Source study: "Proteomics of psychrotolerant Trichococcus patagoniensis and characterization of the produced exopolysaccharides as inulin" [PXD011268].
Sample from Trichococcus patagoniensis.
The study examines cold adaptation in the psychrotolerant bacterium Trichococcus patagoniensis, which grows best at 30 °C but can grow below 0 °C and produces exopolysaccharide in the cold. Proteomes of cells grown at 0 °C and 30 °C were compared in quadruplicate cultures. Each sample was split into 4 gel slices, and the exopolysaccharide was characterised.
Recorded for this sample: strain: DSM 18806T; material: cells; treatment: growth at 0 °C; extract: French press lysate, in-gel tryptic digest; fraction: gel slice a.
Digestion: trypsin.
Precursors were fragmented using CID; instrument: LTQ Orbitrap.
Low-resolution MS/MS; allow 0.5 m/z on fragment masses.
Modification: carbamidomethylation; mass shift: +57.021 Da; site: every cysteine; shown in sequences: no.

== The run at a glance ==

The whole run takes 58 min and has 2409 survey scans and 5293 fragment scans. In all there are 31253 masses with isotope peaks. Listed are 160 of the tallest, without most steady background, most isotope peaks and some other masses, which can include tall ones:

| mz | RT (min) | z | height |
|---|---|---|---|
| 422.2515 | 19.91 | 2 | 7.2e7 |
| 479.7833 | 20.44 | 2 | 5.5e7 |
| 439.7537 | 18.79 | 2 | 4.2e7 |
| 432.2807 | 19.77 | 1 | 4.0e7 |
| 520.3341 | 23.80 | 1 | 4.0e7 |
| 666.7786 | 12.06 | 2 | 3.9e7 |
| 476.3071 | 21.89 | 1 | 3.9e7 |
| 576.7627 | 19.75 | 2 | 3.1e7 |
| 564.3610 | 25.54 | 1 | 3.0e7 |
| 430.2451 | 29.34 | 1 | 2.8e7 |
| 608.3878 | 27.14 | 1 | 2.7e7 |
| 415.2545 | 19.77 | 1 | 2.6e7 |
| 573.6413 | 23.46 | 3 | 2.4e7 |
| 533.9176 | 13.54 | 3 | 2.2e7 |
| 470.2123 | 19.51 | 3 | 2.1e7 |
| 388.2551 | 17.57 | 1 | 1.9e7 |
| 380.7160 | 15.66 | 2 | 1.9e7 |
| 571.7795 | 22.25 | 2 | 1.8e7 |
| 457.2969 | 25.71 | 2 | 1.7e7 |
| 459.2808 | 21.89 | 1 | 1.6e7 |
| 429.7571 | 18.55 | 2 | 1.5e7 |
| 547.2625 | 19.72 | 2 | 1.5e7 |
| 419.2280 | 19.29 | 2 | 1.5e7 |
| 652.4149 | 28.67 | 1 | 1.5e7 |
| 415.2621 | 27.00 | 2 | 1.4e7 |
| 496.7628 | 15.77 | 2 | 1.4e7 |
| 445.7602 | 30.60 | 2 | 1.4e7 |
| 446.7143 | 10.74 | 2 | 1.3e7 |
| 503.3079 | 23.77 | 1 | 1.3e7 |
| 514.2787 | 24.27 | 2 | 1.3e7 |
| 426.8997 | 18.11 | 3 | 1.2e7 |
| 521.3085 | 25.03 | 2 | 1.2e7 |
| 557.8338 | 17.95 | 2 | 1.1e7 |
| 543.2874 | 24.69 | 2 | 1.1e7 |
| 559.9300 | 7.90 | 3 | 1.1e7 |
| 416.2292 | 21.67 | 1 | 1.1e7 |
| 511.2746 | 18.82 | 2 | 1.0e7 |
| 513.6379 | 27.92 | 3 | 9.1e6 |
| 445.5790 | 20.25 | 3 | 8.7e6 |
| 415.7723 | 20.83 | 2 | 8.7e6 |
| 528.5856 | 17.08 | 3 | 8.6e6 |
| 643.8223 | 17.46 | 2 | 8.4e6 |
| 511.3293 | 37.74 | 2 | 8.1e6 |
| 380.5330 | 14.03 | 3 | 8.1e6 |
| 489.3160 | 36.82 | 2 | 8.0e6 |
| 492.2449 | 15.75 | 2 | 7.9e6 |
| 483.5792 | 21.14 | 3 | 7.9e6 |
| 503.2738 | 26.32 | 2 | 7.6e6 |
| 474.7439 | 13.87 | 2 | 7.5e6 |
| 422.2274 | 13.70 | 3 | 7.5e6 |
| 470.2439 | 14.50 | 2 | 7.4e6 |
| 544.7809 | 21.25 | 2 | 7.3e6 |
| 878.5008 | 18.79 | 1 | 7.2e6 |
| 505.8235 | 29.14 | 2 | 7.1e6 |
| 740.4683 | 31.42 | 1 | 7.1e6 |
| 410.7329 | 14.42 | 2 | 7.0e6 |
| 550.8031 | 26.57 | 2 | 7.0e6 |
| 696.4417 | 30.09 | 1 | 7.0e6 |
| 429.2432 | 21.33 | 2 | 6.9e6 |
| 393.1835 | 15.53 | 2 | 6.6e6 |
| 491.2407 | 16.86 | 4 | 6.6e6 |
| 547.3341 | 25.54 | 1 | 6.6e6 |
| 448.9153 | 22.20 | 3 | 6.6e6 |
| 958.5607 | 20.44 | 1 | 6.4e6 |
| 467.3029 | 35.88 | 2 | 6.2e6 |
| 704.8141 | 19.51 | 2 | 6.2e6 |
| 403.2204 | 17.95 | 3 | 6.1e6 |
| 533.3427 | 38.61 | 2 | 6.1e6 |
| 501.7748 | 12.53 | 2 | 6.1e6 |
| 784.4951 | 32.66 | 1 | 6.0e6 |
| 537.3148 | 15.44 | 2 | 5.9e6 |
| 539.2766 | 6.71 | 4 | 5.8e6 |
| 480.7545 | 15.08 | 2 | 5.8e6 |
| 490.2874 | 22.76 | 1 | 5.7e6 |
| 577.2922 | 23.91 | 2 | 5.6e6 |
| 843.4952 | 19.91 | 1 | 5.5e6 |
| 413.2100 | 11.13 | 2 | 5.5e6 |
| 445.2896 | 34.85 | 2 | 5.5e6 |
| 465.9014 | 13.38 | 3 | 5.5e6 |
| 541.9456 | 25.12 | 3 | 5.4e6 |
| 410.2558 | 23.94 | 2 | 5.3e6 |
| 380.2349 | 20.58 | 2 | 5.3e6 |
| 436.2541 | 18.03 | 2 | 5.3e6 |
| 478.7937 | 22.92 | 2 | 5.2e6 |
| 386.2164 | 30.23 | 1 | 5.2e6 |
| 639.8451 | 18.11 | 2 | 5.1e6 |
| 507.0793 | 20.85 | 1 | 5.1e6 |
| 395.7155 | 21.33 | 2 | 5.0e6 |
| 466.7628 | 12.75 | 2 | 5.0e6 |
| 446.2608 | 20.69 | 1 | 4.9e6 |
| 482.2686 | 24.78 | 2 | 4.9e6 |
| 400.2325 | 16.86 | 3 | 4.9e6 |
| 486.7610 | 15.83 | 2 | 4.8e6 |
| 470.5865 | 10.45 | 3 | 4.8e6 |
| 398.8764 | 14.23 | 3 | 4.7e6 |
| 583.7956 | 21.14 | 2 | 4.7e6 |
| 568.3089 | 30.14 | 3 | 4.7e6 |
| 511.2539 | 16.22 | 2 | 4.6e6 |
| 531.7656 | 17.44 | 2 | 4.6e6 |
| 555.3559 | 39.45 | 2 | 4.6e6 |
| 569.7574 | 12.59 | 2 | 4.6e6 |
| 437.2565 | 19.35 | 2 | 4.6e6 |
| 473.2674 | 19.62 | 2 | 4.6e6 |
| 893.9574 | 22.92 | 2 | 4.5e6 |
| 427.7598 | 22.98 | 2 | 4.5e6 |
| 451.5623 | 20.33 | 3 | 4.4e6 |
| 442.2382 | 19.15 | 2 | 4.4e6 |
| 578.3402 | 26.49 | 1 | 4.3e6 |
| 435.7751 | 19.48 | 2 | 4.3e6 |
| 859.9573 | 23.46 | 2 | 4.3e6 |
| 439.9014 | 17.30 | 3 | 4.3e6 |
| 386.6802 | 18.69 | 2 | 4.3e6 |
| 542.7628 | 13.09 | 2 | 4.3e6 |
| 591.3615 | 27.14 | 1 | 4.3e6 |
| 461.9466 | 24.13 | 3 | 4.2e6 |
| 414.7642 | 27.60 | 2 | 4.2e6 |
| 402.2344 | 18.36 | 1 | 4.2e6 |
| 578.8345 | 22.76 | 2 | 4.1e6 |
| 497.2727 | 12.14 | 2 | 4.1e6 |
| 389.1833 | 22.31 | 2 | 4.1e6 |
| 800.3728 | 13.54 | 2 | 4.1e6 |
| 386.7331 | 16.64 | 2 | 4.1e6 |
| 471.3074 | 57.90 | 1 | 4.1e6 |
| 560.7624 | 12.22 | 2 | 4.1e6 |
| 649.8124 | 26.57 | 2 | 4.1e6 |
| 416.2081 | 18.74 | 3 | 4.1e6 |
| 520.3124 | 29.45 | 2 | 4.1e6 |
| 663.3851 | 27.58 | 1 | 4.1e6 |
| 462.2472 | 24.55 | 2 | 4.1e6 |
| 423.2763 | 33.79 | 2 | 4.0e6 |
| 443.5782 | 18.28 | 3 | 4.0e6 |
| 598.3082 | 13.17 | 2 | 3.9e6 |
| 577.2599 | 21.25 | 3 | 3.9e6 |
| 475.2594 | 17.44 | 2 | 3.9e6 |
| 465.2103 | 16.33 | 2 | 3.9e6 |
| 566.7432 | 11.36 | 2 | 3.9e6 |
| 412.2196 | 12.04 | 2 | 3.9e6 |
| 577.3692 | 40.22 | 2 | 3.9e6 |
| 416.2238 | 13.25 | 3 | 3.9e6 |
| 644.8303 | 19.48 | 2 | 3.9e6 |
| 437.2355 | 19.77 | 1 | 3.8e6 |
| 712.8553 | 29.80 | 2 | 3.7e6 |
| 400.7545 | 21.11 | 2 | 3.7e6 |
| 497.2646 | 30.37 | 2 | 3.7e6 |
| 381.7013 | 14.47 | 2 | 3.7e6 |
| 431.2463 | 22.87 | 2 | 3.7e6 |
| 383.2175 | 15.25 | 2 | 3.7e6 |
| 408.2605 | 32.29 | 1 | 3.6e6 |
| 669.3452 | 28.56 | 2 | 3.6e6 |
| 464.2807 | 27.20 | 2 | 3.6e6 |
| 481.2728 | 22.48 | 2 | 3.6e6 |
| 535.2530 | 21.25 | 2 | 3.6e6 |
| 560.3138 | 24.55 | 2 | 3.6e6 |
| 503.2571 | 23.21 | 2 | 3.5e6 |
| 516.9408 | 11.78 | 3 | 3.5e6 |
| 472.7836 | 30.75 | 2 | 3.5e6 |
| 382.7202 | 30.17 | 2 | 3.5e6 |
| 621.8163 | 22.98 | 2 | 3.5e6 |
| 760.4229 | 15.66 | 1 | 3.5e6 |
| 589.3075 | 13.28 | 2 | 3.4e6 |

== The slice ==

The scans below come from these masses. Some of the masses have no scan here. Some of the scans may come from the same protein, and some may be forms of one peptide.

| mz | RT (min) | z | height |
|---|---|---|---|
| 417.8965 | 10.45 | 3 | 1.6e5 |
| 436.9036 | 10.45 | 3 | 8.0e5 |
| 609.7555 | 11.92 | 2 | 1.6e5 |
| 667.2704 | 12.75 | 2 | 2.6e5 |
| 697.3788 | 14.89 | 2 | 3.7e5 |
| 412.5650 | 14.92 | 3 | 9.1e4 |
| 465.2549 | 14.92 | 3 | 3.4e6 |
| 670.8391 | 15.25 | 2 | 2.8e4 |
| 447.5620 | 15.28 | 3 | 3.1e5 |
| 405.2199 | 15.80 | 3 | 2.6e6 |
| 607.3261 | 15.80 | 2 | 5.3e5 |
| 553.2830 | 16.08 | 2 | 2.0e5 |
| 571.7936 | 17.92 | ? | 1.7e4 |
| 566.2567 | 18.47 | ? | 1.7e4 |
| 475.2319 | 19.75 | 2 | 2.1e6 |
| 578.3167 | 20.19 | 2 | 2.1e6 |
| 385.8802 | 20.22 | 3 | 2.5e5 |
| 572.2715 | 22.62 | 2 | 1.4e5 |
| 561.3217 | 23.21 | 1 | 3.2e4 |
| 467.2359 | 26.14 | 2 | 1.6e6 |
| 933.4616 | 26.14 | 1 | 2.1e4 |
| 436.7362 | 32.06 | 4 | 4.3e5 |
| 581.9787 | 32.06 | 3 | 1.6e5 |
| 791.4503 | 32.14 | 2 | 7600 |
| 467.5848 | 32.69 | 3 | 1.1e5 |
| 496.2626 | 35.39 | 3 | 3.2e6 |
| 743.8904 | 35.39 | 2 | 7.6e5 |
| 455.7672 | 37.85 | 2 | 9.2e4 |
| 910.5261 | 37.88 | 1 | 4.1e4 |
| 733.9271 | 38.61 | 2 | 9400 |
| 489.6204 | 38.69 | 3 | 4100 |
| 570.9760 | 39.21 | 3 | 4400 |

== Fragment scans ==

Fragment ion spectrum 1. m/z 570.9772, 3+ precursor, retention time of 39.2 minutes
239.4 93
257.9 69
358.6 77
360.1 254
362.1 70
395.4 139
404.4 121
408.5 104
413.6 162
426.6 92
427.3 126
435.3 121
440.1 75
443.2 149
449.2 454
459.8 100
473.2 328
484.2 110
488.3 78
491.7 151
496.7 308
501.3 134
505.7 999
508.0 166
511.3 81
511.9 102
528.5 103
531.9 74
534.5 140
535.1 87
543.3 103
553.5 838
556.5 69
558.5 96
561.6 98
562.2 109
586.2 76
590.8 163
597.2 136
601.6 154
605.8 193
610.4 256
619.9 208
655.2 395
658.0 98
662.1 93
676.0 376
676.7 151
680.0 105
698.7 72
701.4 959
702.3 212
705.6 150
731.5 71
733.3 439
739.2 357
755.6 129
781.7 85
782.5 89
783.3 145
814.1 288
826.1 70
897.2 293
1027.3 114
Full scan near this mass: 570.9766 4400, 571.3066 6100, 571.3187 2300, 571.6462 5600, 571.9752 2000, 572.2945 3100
Proposed peptide: NSVSHN[Deamidated]VSALDLLNVK
Conf.: low
Other contenders: N[Deamidated]SVSHNVSALDLLNVK (low)
Peak annotations for the first candidate:
mz,ion
360.1,y3
413.6,b8^2
440.1,b9-H2O^2
443.2,y8^2
449.2,b9^2
473.2,y4
496.7,b10-H2O^2
505.7,b10^2
586.2,y5
619.9,b12^2
676.0,b13^2
701.4,y6
702.3,y6+i
733.3,b14^2
739.2,b7
755.6,y14^2
783.3,b15^2
826.1,b8
897.2,b9

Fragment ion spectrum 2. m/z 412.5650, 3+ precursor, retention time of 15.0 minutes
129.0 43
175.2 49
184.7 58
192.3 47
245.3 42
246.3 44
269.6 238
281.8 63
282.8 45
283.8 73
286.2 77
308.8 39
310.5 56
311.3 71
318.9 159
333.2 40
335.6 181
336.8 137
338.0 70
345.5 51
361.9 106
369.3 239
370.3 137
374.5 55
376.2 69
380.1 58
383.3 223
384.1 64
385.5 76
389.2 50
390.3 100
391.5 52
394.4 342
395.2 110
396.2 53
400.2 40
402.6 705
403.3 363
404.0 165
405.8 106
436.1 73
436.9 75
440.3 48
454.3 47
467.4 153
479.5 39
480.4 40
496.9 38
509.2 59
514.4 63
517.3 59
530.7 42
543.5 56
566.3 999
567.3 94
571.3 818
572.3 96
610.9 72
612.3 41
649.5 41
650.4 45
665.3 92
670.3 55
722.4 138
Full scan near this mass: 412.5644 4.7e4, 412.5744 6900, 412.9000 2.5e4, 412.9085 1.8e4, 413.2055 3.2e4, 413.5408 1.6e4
Proposed peptide: VRPNVVGMHAR
Conf.: high
Other contenders: none found
Peak annotations:
mz,ion
175.2,y1
286.2,y5^2
335.6,y6^2
361.9,b7^2
383.3,y3
384.1,y3+i
467.4,b4
566.3,b5
567.3,b5+i
571.3,y5
572.3,y5+i
665.3,b6
670.3,y6
722.4,b7

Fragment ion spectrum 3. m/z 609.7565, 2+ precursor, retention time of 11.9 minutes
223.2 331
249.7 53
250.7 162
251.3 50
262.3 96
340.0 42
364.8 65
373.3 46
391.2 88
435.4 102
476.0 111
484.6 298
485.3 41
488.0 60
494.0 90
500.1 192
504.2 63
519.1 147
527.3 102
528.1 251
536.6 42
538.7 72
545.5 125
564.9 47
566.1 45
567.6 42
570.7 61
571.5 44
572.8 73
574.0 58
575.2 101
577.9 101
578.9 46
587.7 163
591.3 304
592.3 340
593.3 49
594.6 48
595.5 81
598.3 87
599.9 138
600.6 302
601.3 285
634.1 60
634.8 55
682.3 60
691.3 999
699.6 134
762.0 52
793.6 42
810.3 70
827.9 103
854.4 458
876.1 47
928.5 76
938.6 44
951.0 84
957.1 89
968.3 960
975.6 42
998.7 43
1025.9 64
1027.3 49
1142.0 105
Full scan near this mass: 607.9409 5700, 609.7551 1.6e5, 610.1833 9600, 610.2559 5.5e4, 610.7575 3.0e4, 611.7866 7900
Proposed peptide: SYNYGDQESR
Conf.: high
Other contenders: none found
Peak annotations:
mz,ion
223.2,a2
262.3,y2
391.2,y3
484.6,y8^2
500.1,a4
519.1,y4
528.1,b4
600.6,precursor-H2O^2
634.1,y5
682.3,b6-H2O
691.3,y6
810.3,b7-H2O
854.4,y7
957.1,b8
968.3,y8
1027.3,b9-NH3

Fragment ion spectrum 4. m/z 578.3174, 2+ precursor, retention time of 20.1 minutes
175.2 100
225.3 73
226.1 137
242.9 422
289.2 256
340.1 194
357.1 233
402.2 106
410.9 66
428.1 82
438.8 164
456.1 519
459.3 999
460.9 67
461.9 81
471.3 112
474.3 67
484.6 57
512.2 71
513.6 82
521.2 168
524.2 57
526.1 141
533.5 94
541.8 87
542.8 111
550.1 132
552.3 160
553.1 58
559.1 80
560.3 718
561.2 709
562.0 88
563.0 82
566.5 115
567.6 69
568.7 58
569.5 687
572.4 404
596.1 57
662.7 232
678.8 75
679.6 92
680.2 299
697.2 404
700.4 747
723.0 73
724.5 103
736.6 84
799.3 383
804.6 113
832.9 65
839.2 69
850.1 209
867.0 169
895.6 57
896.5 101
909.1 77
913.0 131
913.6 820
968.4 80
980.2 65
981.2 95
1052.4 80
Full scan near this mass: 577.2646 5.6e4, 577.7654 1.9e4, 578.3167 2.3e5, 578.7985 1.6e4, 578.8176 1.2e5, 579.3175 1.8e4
Proposed peptide: NQNVQLGLNR
Conf.: high
Other contenders: none found
Peak annotations:
mz,ion
175.2,y1
226.1,b2-NH3
242.9,b2
289.2,y2
340.1,b3-NH3
357.1,b3
402.2,y3
428.1,a4
456.1,b4
459.3,y4
521.2,y9^2
569.5,precursor-H2O^2
572.4,y5
680.2,b6-NH3
697.2,b6
700.4,y6
799.3,y7
896.5,y8-NH3
913.6,y8

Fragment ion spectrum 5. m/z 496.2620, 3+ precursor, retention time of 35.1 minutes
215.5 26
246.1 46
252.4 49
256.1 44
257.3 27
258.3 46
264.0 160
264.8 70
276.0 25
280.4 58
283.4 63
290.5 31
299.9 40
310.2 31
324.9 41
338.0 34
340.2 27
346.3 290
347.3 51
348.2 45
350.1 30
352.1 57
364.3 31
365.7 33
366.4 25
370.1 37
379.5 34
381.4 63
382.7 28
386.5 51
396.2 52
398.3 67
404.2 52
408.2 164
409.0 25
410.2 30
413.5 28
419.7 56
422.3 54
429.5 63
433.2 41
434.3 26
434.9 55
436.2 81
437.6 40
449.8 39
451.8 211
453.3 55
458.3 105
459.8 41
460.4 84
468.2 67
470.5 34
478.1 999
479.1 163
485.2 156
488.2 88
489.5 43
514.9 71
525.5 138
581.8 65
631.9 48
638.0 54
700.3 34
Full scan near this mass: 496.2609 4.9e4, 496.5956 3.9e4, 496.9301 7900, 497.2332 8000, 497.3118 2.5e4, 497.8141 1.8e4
Proposed peptide: NPIIFSFHPSAEK
Conf.: high
Other contenders: none found
Peak annotations:
mz,ion
408.2,y7^2
451.8,y8^2
458.3,y12^3
525.5,y9^2

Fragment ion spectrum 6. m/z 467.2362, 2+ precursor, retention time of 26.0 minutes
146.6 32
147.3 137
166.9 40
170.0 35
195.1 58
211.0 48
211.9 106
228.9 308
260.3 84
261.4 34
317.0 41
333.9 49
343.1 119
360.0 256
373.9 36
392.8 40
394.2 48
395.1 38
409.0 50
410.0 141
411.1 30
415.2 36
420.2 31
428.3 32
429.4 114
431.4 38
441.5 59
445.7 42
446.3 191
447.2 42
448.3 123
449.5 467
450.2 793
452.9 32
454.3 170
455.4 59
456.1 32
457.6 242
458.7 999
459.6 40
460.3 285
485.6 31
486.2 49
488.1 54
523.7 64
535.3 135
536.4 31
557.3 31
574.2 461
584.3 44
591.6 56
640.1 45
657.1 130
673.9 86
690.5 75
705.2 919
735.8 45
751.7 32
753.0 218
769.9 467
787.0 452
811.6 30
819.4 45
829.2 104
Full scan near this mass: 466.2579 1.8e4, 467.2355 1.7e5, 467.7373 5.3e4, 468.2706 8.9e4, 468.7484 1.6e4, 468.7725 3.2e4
Proposed peptide: NNMQWIK
Conf.: high
Other contenders: none found
Peak annotations:
mz,ion
211.0,b2-H2O
211.9,b2-NH3
228.9,b2
260.3,y2
343.1,b3-NH3
360.0,b3
410.0,y6^2
446.3,y3
447.2,y3+i
488.1,b4
557.3,y4-NH3
574.2,y4
657.1,b5-NH3
673.9,b5
705.2,y5
819.4,y6

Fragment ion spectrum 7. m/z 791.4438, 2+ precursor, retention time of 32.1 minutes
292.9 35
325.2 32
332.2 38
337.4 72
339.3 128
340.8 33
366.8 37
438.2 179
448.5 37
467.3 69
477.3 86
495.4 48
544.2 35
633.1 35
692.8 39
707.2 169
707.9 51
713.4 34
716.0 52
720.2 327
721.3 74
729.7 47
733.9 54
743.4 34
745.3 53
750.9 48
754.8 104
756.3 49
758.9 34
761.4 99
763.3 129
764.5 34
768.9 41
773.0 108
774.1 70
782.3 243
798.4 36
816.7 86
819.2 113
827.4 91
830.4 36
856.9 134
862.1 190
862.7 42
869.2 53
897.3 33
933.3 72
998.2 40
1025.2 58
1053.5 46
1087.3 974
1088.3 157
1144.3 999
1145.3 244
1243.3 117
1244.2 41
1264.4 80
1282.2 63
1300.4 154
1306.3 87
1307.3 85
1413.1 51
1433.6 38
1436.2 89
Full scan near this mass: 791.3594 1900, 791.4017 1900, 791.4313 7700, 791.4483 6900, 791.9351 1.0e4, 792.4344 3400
Proposed peptide: PALGVGPGNVPAYIEK
Conf.: high
Other contenders: none found
Peak annotations:
mz,ion
438.2,b5
544.2,y10^2
707.2,y14^2
720.2,y6
721.3,y6+i
745.3,b9-H2O
763.3,b9
764.5,b9+i
782.3,precursor-H2O^2
819.2,y7
862.1,b10
933.3,y8
1087.3,y10
1088.3,y10+i
1144.3,y11
1145.3,y11+i
1243.3,y12
1244.2,y12+i
1300.4,y13
1306.3,b14
1307.3,b14+i

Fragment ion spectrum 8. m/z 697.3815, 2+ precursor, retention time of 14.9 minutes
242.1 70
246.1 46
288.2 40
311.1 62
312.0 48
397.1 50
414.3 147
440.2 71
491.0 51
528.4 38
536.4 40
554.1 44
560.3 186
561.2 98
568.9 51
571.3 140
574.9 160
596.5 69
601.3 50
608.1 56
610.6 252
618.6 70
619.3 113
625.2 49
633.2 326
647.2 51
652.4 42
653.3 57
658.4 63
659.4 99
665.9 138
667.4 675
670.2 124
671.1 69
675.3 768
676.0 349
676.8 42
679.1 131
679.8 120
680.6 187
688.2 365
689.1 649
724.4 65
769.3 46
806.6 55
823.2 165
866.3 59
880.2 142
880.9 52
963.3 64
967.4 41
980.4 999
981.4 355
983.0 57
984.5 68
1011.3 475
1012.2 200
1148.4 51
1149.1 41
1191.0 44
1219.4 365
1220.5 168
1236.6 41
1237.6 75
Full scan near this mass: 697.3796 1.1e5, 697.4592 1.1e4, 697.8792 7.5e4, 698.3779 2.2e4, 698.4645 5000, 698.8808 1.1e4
Compared with scan 2, this peptide measures about 158.08 Da heavier. The two peak together, so the shorter may have broken off the longer in the ion source. The peaks in common include scan 2's y5 and y6. Moved by the same mass: that scan's b4 to 625.2 (b6 here), b5 to 724.4 (b7 here), b6 to 823.2 (b8 here), b7 to 880.2 (b9 here).
Proposed peptide: TGVRPNVVGMHAR
Conf.: high
Other contenders: none found
Peak annotations:
mz,ion
246.1,y2
397.1,b4-NH3
414.3,b4
554.1,y5-NH3
571.3,y5
574.9,b11^2
608.1,b6-NH3
625.2,b6
670.2,y6
671.1,y6+i
688.2,precursor-H2O^2
689.1,precursor-NH3^2
724.4,b7
769.3,y7
823.2,b8
866.3,y8-NH3
880.2,b9
963.3,y9-NH3
980.4,y9
981.4,y9+i
1011.3,b10
1012.2,b10+i
1148.4,b11
1219.4,b12
1220.5,b12+i

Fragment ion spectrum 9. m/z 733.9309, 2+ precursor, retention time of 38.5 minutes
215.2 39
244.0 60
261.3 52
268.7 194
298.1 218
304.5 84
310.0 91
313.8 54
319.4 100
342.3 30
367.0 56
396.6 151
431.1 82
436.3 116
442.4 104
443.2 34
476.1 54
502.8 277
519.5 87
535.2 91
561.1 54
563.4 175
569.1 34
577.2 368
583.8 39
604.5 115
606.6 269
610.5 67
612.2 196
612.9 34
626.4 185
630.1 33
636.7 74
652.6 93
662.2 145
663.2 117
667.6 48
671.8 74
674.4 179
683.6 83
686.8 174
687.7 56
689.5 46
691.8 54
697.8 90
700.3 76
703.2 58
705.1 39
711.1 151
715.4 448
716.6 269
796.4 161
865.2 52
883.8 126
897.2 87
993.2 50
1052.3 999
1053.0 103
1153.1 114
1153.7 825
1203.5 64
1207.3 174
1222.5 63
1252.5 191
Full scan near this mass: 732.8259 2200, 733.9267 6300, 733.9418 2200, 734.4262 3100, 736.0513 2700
Proposed peptide: TLVTPEEIPQVLK
Conf.: fairly high
Other contenders: none found
Peak annotations:
mz,ion
215.2,b2
313.8,b3
577.2,y10^2
674.4,y12-H2O^2
683.6,y12^2
865.2,b8-H2O
1052.3,y9
1153.7,y10
1207.3,b11
1252.5,y11

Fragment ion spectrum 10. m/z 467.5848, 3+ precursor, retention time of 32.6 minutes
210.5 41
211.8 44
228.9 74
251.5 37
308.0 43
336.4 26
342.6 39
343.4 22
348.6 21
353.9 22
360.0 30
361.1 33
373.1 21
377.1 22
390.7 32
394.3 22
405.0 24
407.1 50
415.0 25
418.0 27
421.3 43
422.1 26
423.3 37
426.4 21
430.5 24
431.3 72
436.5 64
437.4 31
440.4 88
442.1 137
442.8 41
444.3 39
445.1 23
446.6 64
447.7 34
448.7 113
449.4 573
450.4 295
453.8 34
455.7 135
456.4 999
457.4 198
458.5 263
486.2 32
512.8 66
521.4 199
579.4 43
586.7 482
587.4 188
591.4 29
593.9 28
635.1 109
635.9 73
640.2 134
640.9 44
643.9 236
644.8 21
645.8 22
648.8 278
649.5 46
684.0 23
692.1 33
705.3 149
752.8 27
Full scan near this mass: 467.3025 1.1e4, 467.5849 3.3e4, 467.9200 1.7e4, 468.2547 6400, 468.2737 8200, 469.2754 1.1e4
Proposed peptide: NNMQWIKLPEK
Conf.: fairly high
Other contenders: none found
Peak annotations:
mz,ion
449.4,b7-H2O^2
458.5,b7^2
486.2,y4
521.4,y8^2
586.7,y9^2
635.1,y10-H2O^2
643.9,y10^2

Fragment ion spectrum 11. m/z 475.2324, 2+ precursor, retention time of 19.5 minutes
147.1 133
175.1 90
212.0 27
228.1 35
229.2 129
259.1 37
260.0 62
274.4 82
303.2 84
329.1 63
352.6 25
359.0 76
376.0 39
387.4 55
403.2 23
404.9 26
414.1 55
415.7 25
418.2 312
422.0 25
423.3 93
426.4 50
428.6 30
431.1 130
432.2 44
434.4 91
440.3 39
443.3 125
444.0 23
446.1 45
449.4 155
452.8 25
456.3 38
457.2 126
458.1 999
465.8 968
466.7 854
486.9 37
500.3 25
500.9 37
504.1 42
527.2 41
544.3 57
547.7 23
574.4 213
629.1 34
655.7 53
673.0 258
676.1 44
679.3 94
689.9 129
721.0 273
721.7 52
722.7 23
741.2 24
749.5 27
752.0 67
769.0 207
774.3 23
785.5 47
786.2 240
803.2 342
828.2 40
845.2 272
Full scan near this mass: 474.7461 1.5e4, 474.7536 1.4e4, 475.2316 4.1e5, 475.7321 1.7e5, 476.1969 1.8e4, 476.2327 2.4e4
Against scan 6, this peptide measures about 15.99 Da heavier. The peaks in common include scan 6's b2, y2, y3 and y4. Moved by the same mass, divided by the ion's charge: scan 6's b3 to 376.0, b4 to 504.1, y6^2 to 418.2.
Proposed peptide: NNM[Oxidation]QWIK
Conf.: high
Other contenders: none found
Peak annotations:
mz,ion
147.1,y1
212.0,b2-NH3
229.2,b2
260.0,y2
359.0,b3-NH3
376.0,b3
418.2,y6^2
446.1,y3
465.8,precursor-H2O^2
504.1,b4
574.4,y4
673.0,b5-NH3
786.2,b6-NH3
803.2,b6

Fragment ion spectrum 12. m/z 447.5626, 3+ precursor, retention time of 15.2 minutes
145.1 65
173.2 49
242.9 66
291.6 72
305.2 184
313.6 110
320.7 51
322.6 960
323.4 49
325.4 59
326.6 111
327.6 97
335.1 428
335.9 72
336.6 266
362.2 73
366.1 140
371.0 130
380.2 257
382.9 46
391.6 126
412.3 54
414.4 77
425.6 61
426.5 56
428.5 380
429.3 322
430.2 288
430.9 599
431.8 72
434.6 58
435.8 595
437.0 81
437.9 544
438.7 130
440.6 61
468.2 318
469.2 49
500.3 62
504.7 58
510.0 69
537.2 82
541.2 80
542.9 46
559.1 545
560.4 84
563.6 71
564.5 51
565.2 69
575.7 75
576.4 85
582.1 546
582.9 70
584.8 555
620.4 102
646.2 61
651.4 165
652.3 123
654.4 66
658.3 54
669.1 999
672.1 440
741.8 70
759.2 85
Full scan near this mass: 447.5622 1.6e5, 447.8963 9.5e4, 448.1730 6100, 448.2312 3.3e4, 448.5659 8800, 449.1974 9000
Proposed peptide: TAKEEISNYTGK
Conf.: high
Other contenders: none found
Peak annotations:
mz,ion
305.2,y3
335.1,y6^2
336.6,b6^2
371.0,b7-H2O^2
380.2,b7^2
391.6,y7^2
468.2,y4
469.2,y4+i
541.2,b5-H2O
559.1,b5
582.1,y5
582.9,y5+i
584.8,y10^2
620.4,y11^2
669.1,y6
672.1,b6
759.2,b7

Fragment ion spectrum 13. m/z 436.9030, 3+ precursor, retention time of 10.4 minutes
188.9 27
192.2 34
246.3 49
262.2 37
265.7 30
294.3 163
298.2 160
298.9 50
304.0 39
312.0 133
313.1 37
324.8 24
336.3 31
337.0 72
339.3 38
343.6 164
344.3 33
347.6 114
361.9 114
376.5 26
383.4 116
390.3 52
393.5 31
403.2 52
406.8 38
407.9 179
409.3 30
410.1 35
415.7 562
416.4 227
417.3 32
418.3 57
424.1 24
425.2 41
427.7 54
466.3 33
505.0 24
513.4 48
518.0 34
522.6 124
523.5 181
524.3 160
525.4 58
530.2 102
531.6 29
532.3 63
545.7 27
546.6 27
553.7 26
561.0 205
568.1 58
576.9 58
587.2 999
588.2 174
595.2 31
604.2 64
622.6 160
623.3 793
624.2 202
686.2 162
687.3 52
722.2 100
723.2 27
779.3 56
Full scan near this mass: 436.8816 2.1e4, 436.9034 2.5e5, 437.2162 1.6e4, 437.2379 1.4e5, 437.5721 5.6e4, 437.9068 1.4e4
Proposed peptide: GVRPNVVGM[Oxidation]HAR
Conf.: high
Other contenders: none found
Peak annotations:
mz,ion
294.3,y5^2
312.0,b6^2
343.6,y6^2
361.9,b7^2
383.4,y3
410.1,b4
523.5,b10-H2O^2
530.2,y4
576.9,y10^2
587.2,y5
588.2,y5+i
623.3,b6
624.2,b6+i
686.2,y6
687.3,y6+i
722.2,b7
723.2,b7+i
779.3,b8

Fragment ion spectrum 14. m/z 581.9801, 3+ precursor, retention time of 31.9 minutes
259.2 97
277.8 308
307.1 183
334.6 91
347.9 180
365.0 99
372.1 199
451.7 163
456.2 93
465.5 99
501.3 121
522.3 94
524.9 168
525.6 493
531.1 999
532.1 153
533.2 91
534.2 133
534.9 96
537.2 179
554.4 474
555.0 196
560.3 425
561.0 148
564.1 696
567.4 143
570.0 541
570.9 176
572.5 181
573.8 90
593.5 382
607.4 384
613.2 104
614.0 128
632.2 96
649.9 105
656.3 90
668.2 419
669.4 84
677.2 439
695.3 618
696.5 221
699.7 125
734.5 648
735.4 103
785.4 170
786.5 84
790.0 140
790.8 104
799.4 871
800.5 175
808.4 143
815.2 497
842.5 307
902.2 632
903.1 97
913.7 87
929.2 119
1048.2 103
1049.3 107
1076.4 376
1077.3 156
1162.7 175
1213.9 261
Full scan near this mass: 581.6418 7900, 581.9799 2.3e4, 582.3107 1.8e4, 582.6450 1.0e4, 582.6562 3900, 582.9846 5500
Proposed peptide: TRNPIIFSFHPSAEK
Conf.: high
Other contenders: none found
Peak annotations:
mz,ion
334.6,y6^2
372.1,b3
451.7,y8^2
456.2,b8-H2O^2
465.5,b8^2
525.6,y9^2
531.1,y5
532.1,y5+i
564.1,b5-H2O
607.4,b10^2
668.2,y6
669.4,y6+i
695.3,b6
696.5,b6+i
799.4,b14^2
815.2,y7
842.5,b7
902.2,y8
903.1,y8+i
1049.3,y9
1076.4,b9
1077.3,b9+i

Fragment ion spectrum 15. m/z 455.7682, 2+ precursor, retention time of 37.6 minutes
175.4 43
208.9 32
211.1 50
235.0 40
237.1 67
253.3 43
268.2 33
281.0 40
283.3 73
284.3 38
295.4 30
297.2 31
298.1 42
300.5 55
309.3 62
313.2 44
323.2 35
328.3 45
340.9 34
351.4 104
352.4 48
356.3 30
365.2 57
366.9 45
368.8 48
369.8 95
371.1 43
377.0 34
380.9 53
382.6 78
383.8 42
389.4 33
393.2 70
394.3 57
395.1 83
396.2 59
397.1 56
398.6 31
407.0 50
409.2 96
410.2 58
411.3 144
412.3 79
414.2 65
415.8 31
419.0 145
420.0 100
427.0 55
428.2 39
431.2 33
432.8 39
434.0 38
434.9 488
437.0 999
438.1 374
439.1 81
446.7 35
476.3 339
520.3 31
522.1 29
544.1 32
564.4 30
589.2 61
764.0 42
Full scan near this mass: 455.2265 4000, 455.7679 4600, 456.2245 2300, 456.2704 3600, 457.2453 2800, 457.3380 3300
Proposed peptide: [Gln->pyro-Glu]-QPLISELK
Conf.: fairly high
Other contenders: none found
Peak annotations:
mz,ion
208.9,b2
434.9,b4
476.3,y4
522.1,b5
589.2,y5

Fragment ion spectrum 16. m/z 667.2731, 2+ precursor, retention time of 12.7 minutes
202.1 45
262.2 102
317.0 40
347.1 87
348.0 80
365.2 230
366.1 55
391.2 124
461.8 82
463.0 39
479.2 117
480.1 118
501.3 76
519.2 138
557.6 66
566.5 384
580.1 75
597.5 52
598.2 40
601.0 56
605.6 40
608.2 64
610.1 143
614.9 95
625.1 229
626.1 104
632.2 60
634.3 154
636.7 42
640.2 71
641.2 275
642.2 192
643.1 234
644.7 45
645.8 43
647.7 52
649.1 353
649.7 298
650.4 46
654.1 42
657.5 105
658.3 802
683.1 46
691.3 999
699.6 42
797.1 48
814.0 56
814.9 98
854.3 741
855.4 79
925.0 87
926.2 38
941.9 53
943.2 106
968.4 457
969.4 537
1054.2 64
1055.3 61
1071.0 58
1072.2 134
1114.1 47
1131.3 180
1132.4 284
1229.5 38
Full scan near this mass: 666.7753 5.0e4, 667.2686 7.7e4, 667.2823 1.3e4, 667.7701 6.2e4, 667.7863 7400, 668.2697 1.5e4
Against scan 3, this peptide measures about 115.03 Da heavier. Shared peaks include that scan's y2, y3, y4, y5, y6 and y7. Moved by the same mass: that scan's b4 to 643.1 (b5 here), b8 to 1072.2 (b9 here).
Proposed peptide: NSYN[Deamidated]YGDQESR
Conf.: fairly high
Other contenders: none found
Peak annotations:
mz,ion
202.1,b2
262.2,y2
347.1,b3-H2O
365.2,b3
366.1,b3+i
391.2,y3
480.1,b4
501.3,y4-H2O
519.2,y4
566.5,y9^2
610.1,y10^2
625.1,b5-H2O
626.1,b5-H2O+i
634.3,y5
643.1,b5
658.3,precursor-H2O^2
683.1,b6-NH3
691.3,y6
854.3,y7
855.4,y7+i
943.2,b8
969.4,y8
1072.2,b9
1131.3,a10
1132.4,y9

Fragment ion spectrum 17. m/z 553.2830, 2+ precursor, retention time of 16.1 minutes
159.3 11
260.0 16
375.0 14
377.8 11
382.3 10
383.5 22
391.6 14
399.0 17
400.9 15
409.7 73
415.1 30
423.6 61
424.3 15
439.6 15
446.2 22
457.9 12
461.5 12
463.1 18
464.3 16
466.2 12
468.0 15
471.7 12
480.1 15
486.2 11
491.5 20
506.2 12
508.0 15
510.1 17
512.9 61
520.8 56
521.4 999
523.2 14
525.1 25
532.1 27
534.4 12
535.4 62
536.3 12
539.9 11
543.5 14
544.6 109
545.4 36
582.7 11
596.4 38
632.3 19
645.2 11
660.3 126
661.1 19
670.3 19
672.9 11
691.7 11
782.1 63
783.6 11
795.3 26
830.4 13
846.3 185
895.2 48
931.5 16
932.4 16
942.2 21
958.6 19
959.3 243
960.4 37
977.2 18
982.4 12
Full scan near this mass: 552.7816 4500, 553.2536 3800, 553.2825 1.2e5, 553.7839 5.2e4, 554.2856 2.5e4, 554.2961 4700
Against scan 11, this peptide measures about 156.10 Da heavier. The peaks in common include that scan's y3. Moved by the same mass: scan 11's b3 to 532.1 (b4 here), b4 to 660.3 (b5 here), b6 to 959.3 (b7 here).
Proposed peptide: RNNM[Oxidation]QWIK
Conf.: fairly high
Other contenders: none found
Peak annotations:
mz,ion
423.6,b6^2
446.2,y3
532.1,b4
660.3,b5
661.1,b5+i
846.3,b6
959.3,b7
960.4,b7+i

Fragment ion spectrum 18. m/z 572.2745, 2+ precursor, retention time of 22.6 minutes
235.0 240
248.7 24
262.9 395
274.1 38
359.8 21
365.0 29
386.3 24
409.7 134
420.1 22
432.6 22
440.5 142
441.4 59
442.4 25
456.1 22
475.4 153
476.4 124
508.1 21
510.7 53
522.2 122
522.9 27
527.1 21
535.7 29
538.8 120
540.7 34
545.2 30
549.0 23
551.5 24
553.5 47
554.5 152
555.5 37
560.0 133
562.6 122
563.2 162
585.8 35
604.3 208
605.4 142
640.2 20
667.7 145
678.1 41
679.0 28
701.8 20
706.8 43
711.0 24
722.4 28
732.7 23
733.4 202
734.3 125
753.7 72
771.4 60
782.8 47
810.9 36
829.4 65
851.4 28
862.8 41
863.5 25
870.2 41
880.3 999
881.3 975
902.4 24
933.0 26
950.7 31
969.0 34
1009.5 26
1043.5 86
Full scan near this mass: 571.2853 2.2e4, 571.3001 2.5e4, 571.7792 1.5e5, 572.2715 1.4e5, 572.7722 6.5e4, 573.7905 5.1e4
Proposed peptide: VYFEENSVR as its M+1 isotope
Conf.: medium
Other contenders: VYFEEN[Deamidated]SVR (very low)
Peak annotations for the first candidate:
mz,ion
235.0,a2
262.9,b2
274.1,y2
440.5,y7^2
475.4,y4
562.6,precursor-H2O^2
604.3,y5
733.4,y6
734.3,y6+i
851.4,b7-H2O
880.3,y7
1043.5,y8

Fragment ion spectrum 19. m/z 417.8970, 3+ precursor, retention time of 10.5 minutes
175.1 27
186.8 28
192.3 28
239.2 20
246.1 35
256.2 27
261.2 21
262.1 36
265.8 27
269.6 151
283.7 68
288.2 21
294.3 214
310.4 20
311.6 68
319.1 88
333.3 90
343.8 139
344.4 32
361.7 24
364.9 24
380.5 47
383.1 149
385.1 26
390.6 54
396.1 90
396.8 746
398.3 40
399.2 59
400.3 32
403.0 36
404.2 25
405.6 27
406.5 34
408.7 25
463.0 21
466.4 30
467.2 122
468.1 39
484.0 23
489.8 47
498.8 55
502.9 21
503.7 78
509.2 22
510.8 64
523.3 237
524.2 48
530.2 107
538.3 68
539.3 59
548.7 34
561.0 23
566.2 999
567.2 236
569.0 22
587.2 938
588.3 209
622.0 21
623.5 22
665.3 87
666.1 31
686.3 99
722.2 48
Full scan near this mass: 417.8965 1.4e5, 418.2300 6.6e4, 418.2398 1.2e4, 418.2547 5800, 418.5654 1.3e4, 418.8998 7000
Compared with scan 2, the neutral mass is about 16.00 Da heavier. Shared peaks include that scan's b4, b5, b6, y1 and y3. Moved by the same mass, divided by the ion's charge: that scan's y5 to 587.2, y5^2 to 294.3, y6 to 686.3, y6^2 to 343.8.
Proposed peptide: VRPNVVGM[Oxidation]HAR
Conf.: high
Other contenders: none found
Peak annotations:
mz,ion
175.1,y1
246.1,y2
294.3,y5^2
333.3,b6^2
343.8,y6^2
383.1,y3
467.2,b4
468.1,b4+i
503.7,b9^2
530.2,y4
566.2,b5
567.2,b5+i
587.2,y5
588.3,y5+i
665.3,b6
686.3,y6

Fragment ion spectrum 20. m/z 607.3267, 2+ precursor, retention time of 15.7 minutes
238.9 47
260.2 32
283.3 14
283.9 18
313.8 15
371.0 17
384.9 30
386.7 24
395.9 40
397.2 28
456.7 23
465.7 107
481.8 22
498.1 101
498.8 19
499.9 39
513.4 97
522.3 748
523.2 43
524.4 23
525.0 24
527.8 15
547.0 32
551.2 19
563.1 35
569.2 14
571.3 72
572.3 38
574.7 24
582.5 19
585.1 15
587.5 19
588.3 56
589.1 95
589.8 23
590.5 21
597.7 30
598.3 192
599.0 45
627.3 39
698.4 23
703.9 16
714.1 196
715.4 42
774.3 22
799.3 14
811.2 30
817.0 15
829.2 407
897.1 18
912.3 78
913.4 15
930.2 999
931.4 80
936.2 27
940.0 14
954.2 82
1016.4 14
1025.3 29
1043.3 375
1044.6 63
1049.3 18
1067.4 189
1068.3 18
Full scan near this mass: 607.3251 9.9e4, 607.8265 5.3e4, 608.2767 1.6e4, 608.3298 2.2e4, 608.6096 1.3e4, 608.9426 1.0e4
Proposed peptide: AVITDSETHIK
Conf.: high
Other contenders: none found
Peak annotations:
mz,ion
260.2,y2
384.9,b4
397.2,y3
465.7,y8^2
498.1,y4
499.9,b5
513.4,y9-H2O^2
522.3,y9^2
598.3,precursor-H2O^2
627.3,y5
714.1,y6
811.2,y7-H2O
829.2,y7
912.3,y8-H2O
913.4,y8-H2O+i
930.2,y8
931.4,y8+i
936.2,b9-H2O
954.2,b9
1025.3,y9-H2O
1043.3,y9
1067.4,b10
1068.3,b10+i

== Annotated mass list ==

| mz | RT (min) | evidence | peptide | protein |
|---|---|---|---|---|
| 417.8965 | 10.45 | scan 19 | VRPNVVGM[Oxidation]HAR | Aldehyde-alcohol dehydrogenase (A0A2T5I843) |
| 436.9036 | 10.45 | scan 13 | GVRPNVVGM[Oxidation]HAR | Aldehyde-alcohol dehydrogenase (A0A2T5I843) |
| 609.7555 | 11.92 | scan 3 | SYNYGDQESR | Aldehyde-alcohol dehydrogenase (A0A2T5I843) |
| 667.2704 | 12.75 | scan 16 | NSYN[Deamidated]YGDQESR | Aldehyde-alcohol dehydrogenase (A0A2T5I843) |
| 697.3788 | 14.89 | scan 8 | TGVRPNVVGMHAR | Aldehyde-alcohol dehydrogenase (A0A2T5I843) |
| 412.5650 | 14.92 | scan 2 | VRPNVVGMHAR | Aldehyde-alcohol dehydrogenase (A0A2T5I843) |
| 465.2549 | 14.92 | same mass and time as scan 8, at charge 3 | TGVRPNVVGMHAR | Aldehyde-alcohol dehydrogenase (A0A2T5I843) |
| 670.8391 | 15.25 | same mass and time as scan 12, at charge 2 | TAKEEISNYTGK | Aldehyde-alcohol dehydrogenase (A0A2T5I843) |
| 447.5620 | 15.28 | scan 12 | TAKEEISNYTGK | Aldehyde-alcohol dehydrogenase (A0A2T5I843) |
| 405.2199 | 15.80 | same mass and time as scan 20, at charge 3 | AVITDSETHIK | Aldehyde-alcohol dehydrogenase (A0A2T5I843) |
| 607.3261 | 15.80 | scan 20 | AVITDSETHIK | Aldehyde-alcohol dehydrogenase (A0A2T5I843) |
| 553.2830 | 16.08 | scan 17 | RNNM[Oxidation]QWIK | Aldehyde-alcohol dehydrogenase (A0A2T5I843) |
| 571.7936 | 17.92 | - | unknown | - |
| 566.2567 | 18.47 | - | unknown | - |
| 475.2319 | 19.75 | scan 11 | NNM[Oxidation]QWIK | Aldehyde-alcohol dehydrogenase (A0A2T5I843) |
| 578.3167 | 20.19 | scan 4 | NQNVQLGLNR | Penicillin-binding protein 1A (A0A2T5ILL5) |
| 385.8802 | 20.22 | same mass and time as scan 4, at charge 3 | NQNVQLGLNR | Penicillin-binding protein 1A (A0A2T5ILL5) |
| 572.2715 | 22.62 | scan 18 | VYFEENSVR as its M+1 isotope (uncertain) | Aldehyde-alcohol dehydrogenase (A0A2T5I843) |
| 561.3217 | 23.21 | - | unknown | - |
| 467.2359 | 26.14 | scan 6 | NNMQWIK | Aldehyde-alcohol dehydrogenase (A0A2T5I843) |
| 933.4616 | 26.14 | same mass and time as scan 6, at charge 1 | NNMQWIK | Aldehyde-alcohol dehydrogenase (A0A2T5I843) |
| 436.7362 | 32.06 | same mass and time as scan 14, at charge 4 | TRNPIIFSFHPSAEK | Aldehyde-alcohol dehydrogenase (A0A2T5I843) |
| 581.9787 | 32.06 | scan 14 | TRNPIIFSFHPSAEK | Aldehyde-alcohol dehydrogenase (A0A2T5I843) |
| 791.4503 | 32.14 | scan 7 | PALGVGPGNVPAYIEK | Aldehyde-alcohol dehydrogenase (A0A2T5I843) |
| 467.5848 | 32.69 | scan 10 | NNMQWIKLPEK | Aldehyde-alcohol dehydrogenase (A0A2T5I843) |
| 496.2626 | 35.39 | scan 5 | NPIIFSFHPSAEK | Aldehyde-alcohol dehydrogenase (A0A2T5I843) |
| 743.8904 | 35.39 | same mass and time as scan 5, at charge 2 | NPIIFSFHPSAEK | Aldehyde-alcohol dehydrogenase (A0A2T5I843) |
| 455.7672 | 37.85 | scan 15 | [Gln->pyro-Glu]-QPLISELK | Aldehyde-alcohol dehydrogenase (A0A2T5I843) |
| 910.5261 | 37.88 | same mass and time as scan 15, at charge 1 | [Gln->pyro-Glu]-QPLISELK | Aldehyde-alcohol dehydrogenase (A0A2T5I843) |
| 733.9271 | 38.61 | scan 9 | TLVTPEEIPQVLK | Penicillin-binding protein 1A (A0A2T5ILL5) |
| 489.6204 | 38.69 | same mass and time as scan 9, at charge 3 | TLVTPEEIPQVLK | Penicillin-binding protein 1A (A0A2T5ILL5) |
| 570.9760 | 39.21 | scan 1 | NSVSHN[Deamidated]VSALDLLNVK (site uncertain) | Aldehyde-alcohol dehydrogenase (A0A2T5I843) |

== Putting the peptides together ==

- Scans 1, 2, 3, 5, 6, 7, 8, 10, 11, 12, 13, 14, 15, 16, 17, 18, 19 and 20: 16 peptides of Aldehyde-alcohol dehydrogenase (C8U37_1337, A0A2T5I843). These scans cover residues 16-27, 142-156, 220-235, 304-316, 437-452, 458-478, 617-627, 696-706 and 851-858 of its 867 residues.
- Scans 4 and 9: 2 peptides of Penicillin-binding protein 1A (C8U37_10786, A0A2T5ILL5). These scans cover residues 109-121 and 387-396 of its 854 residues.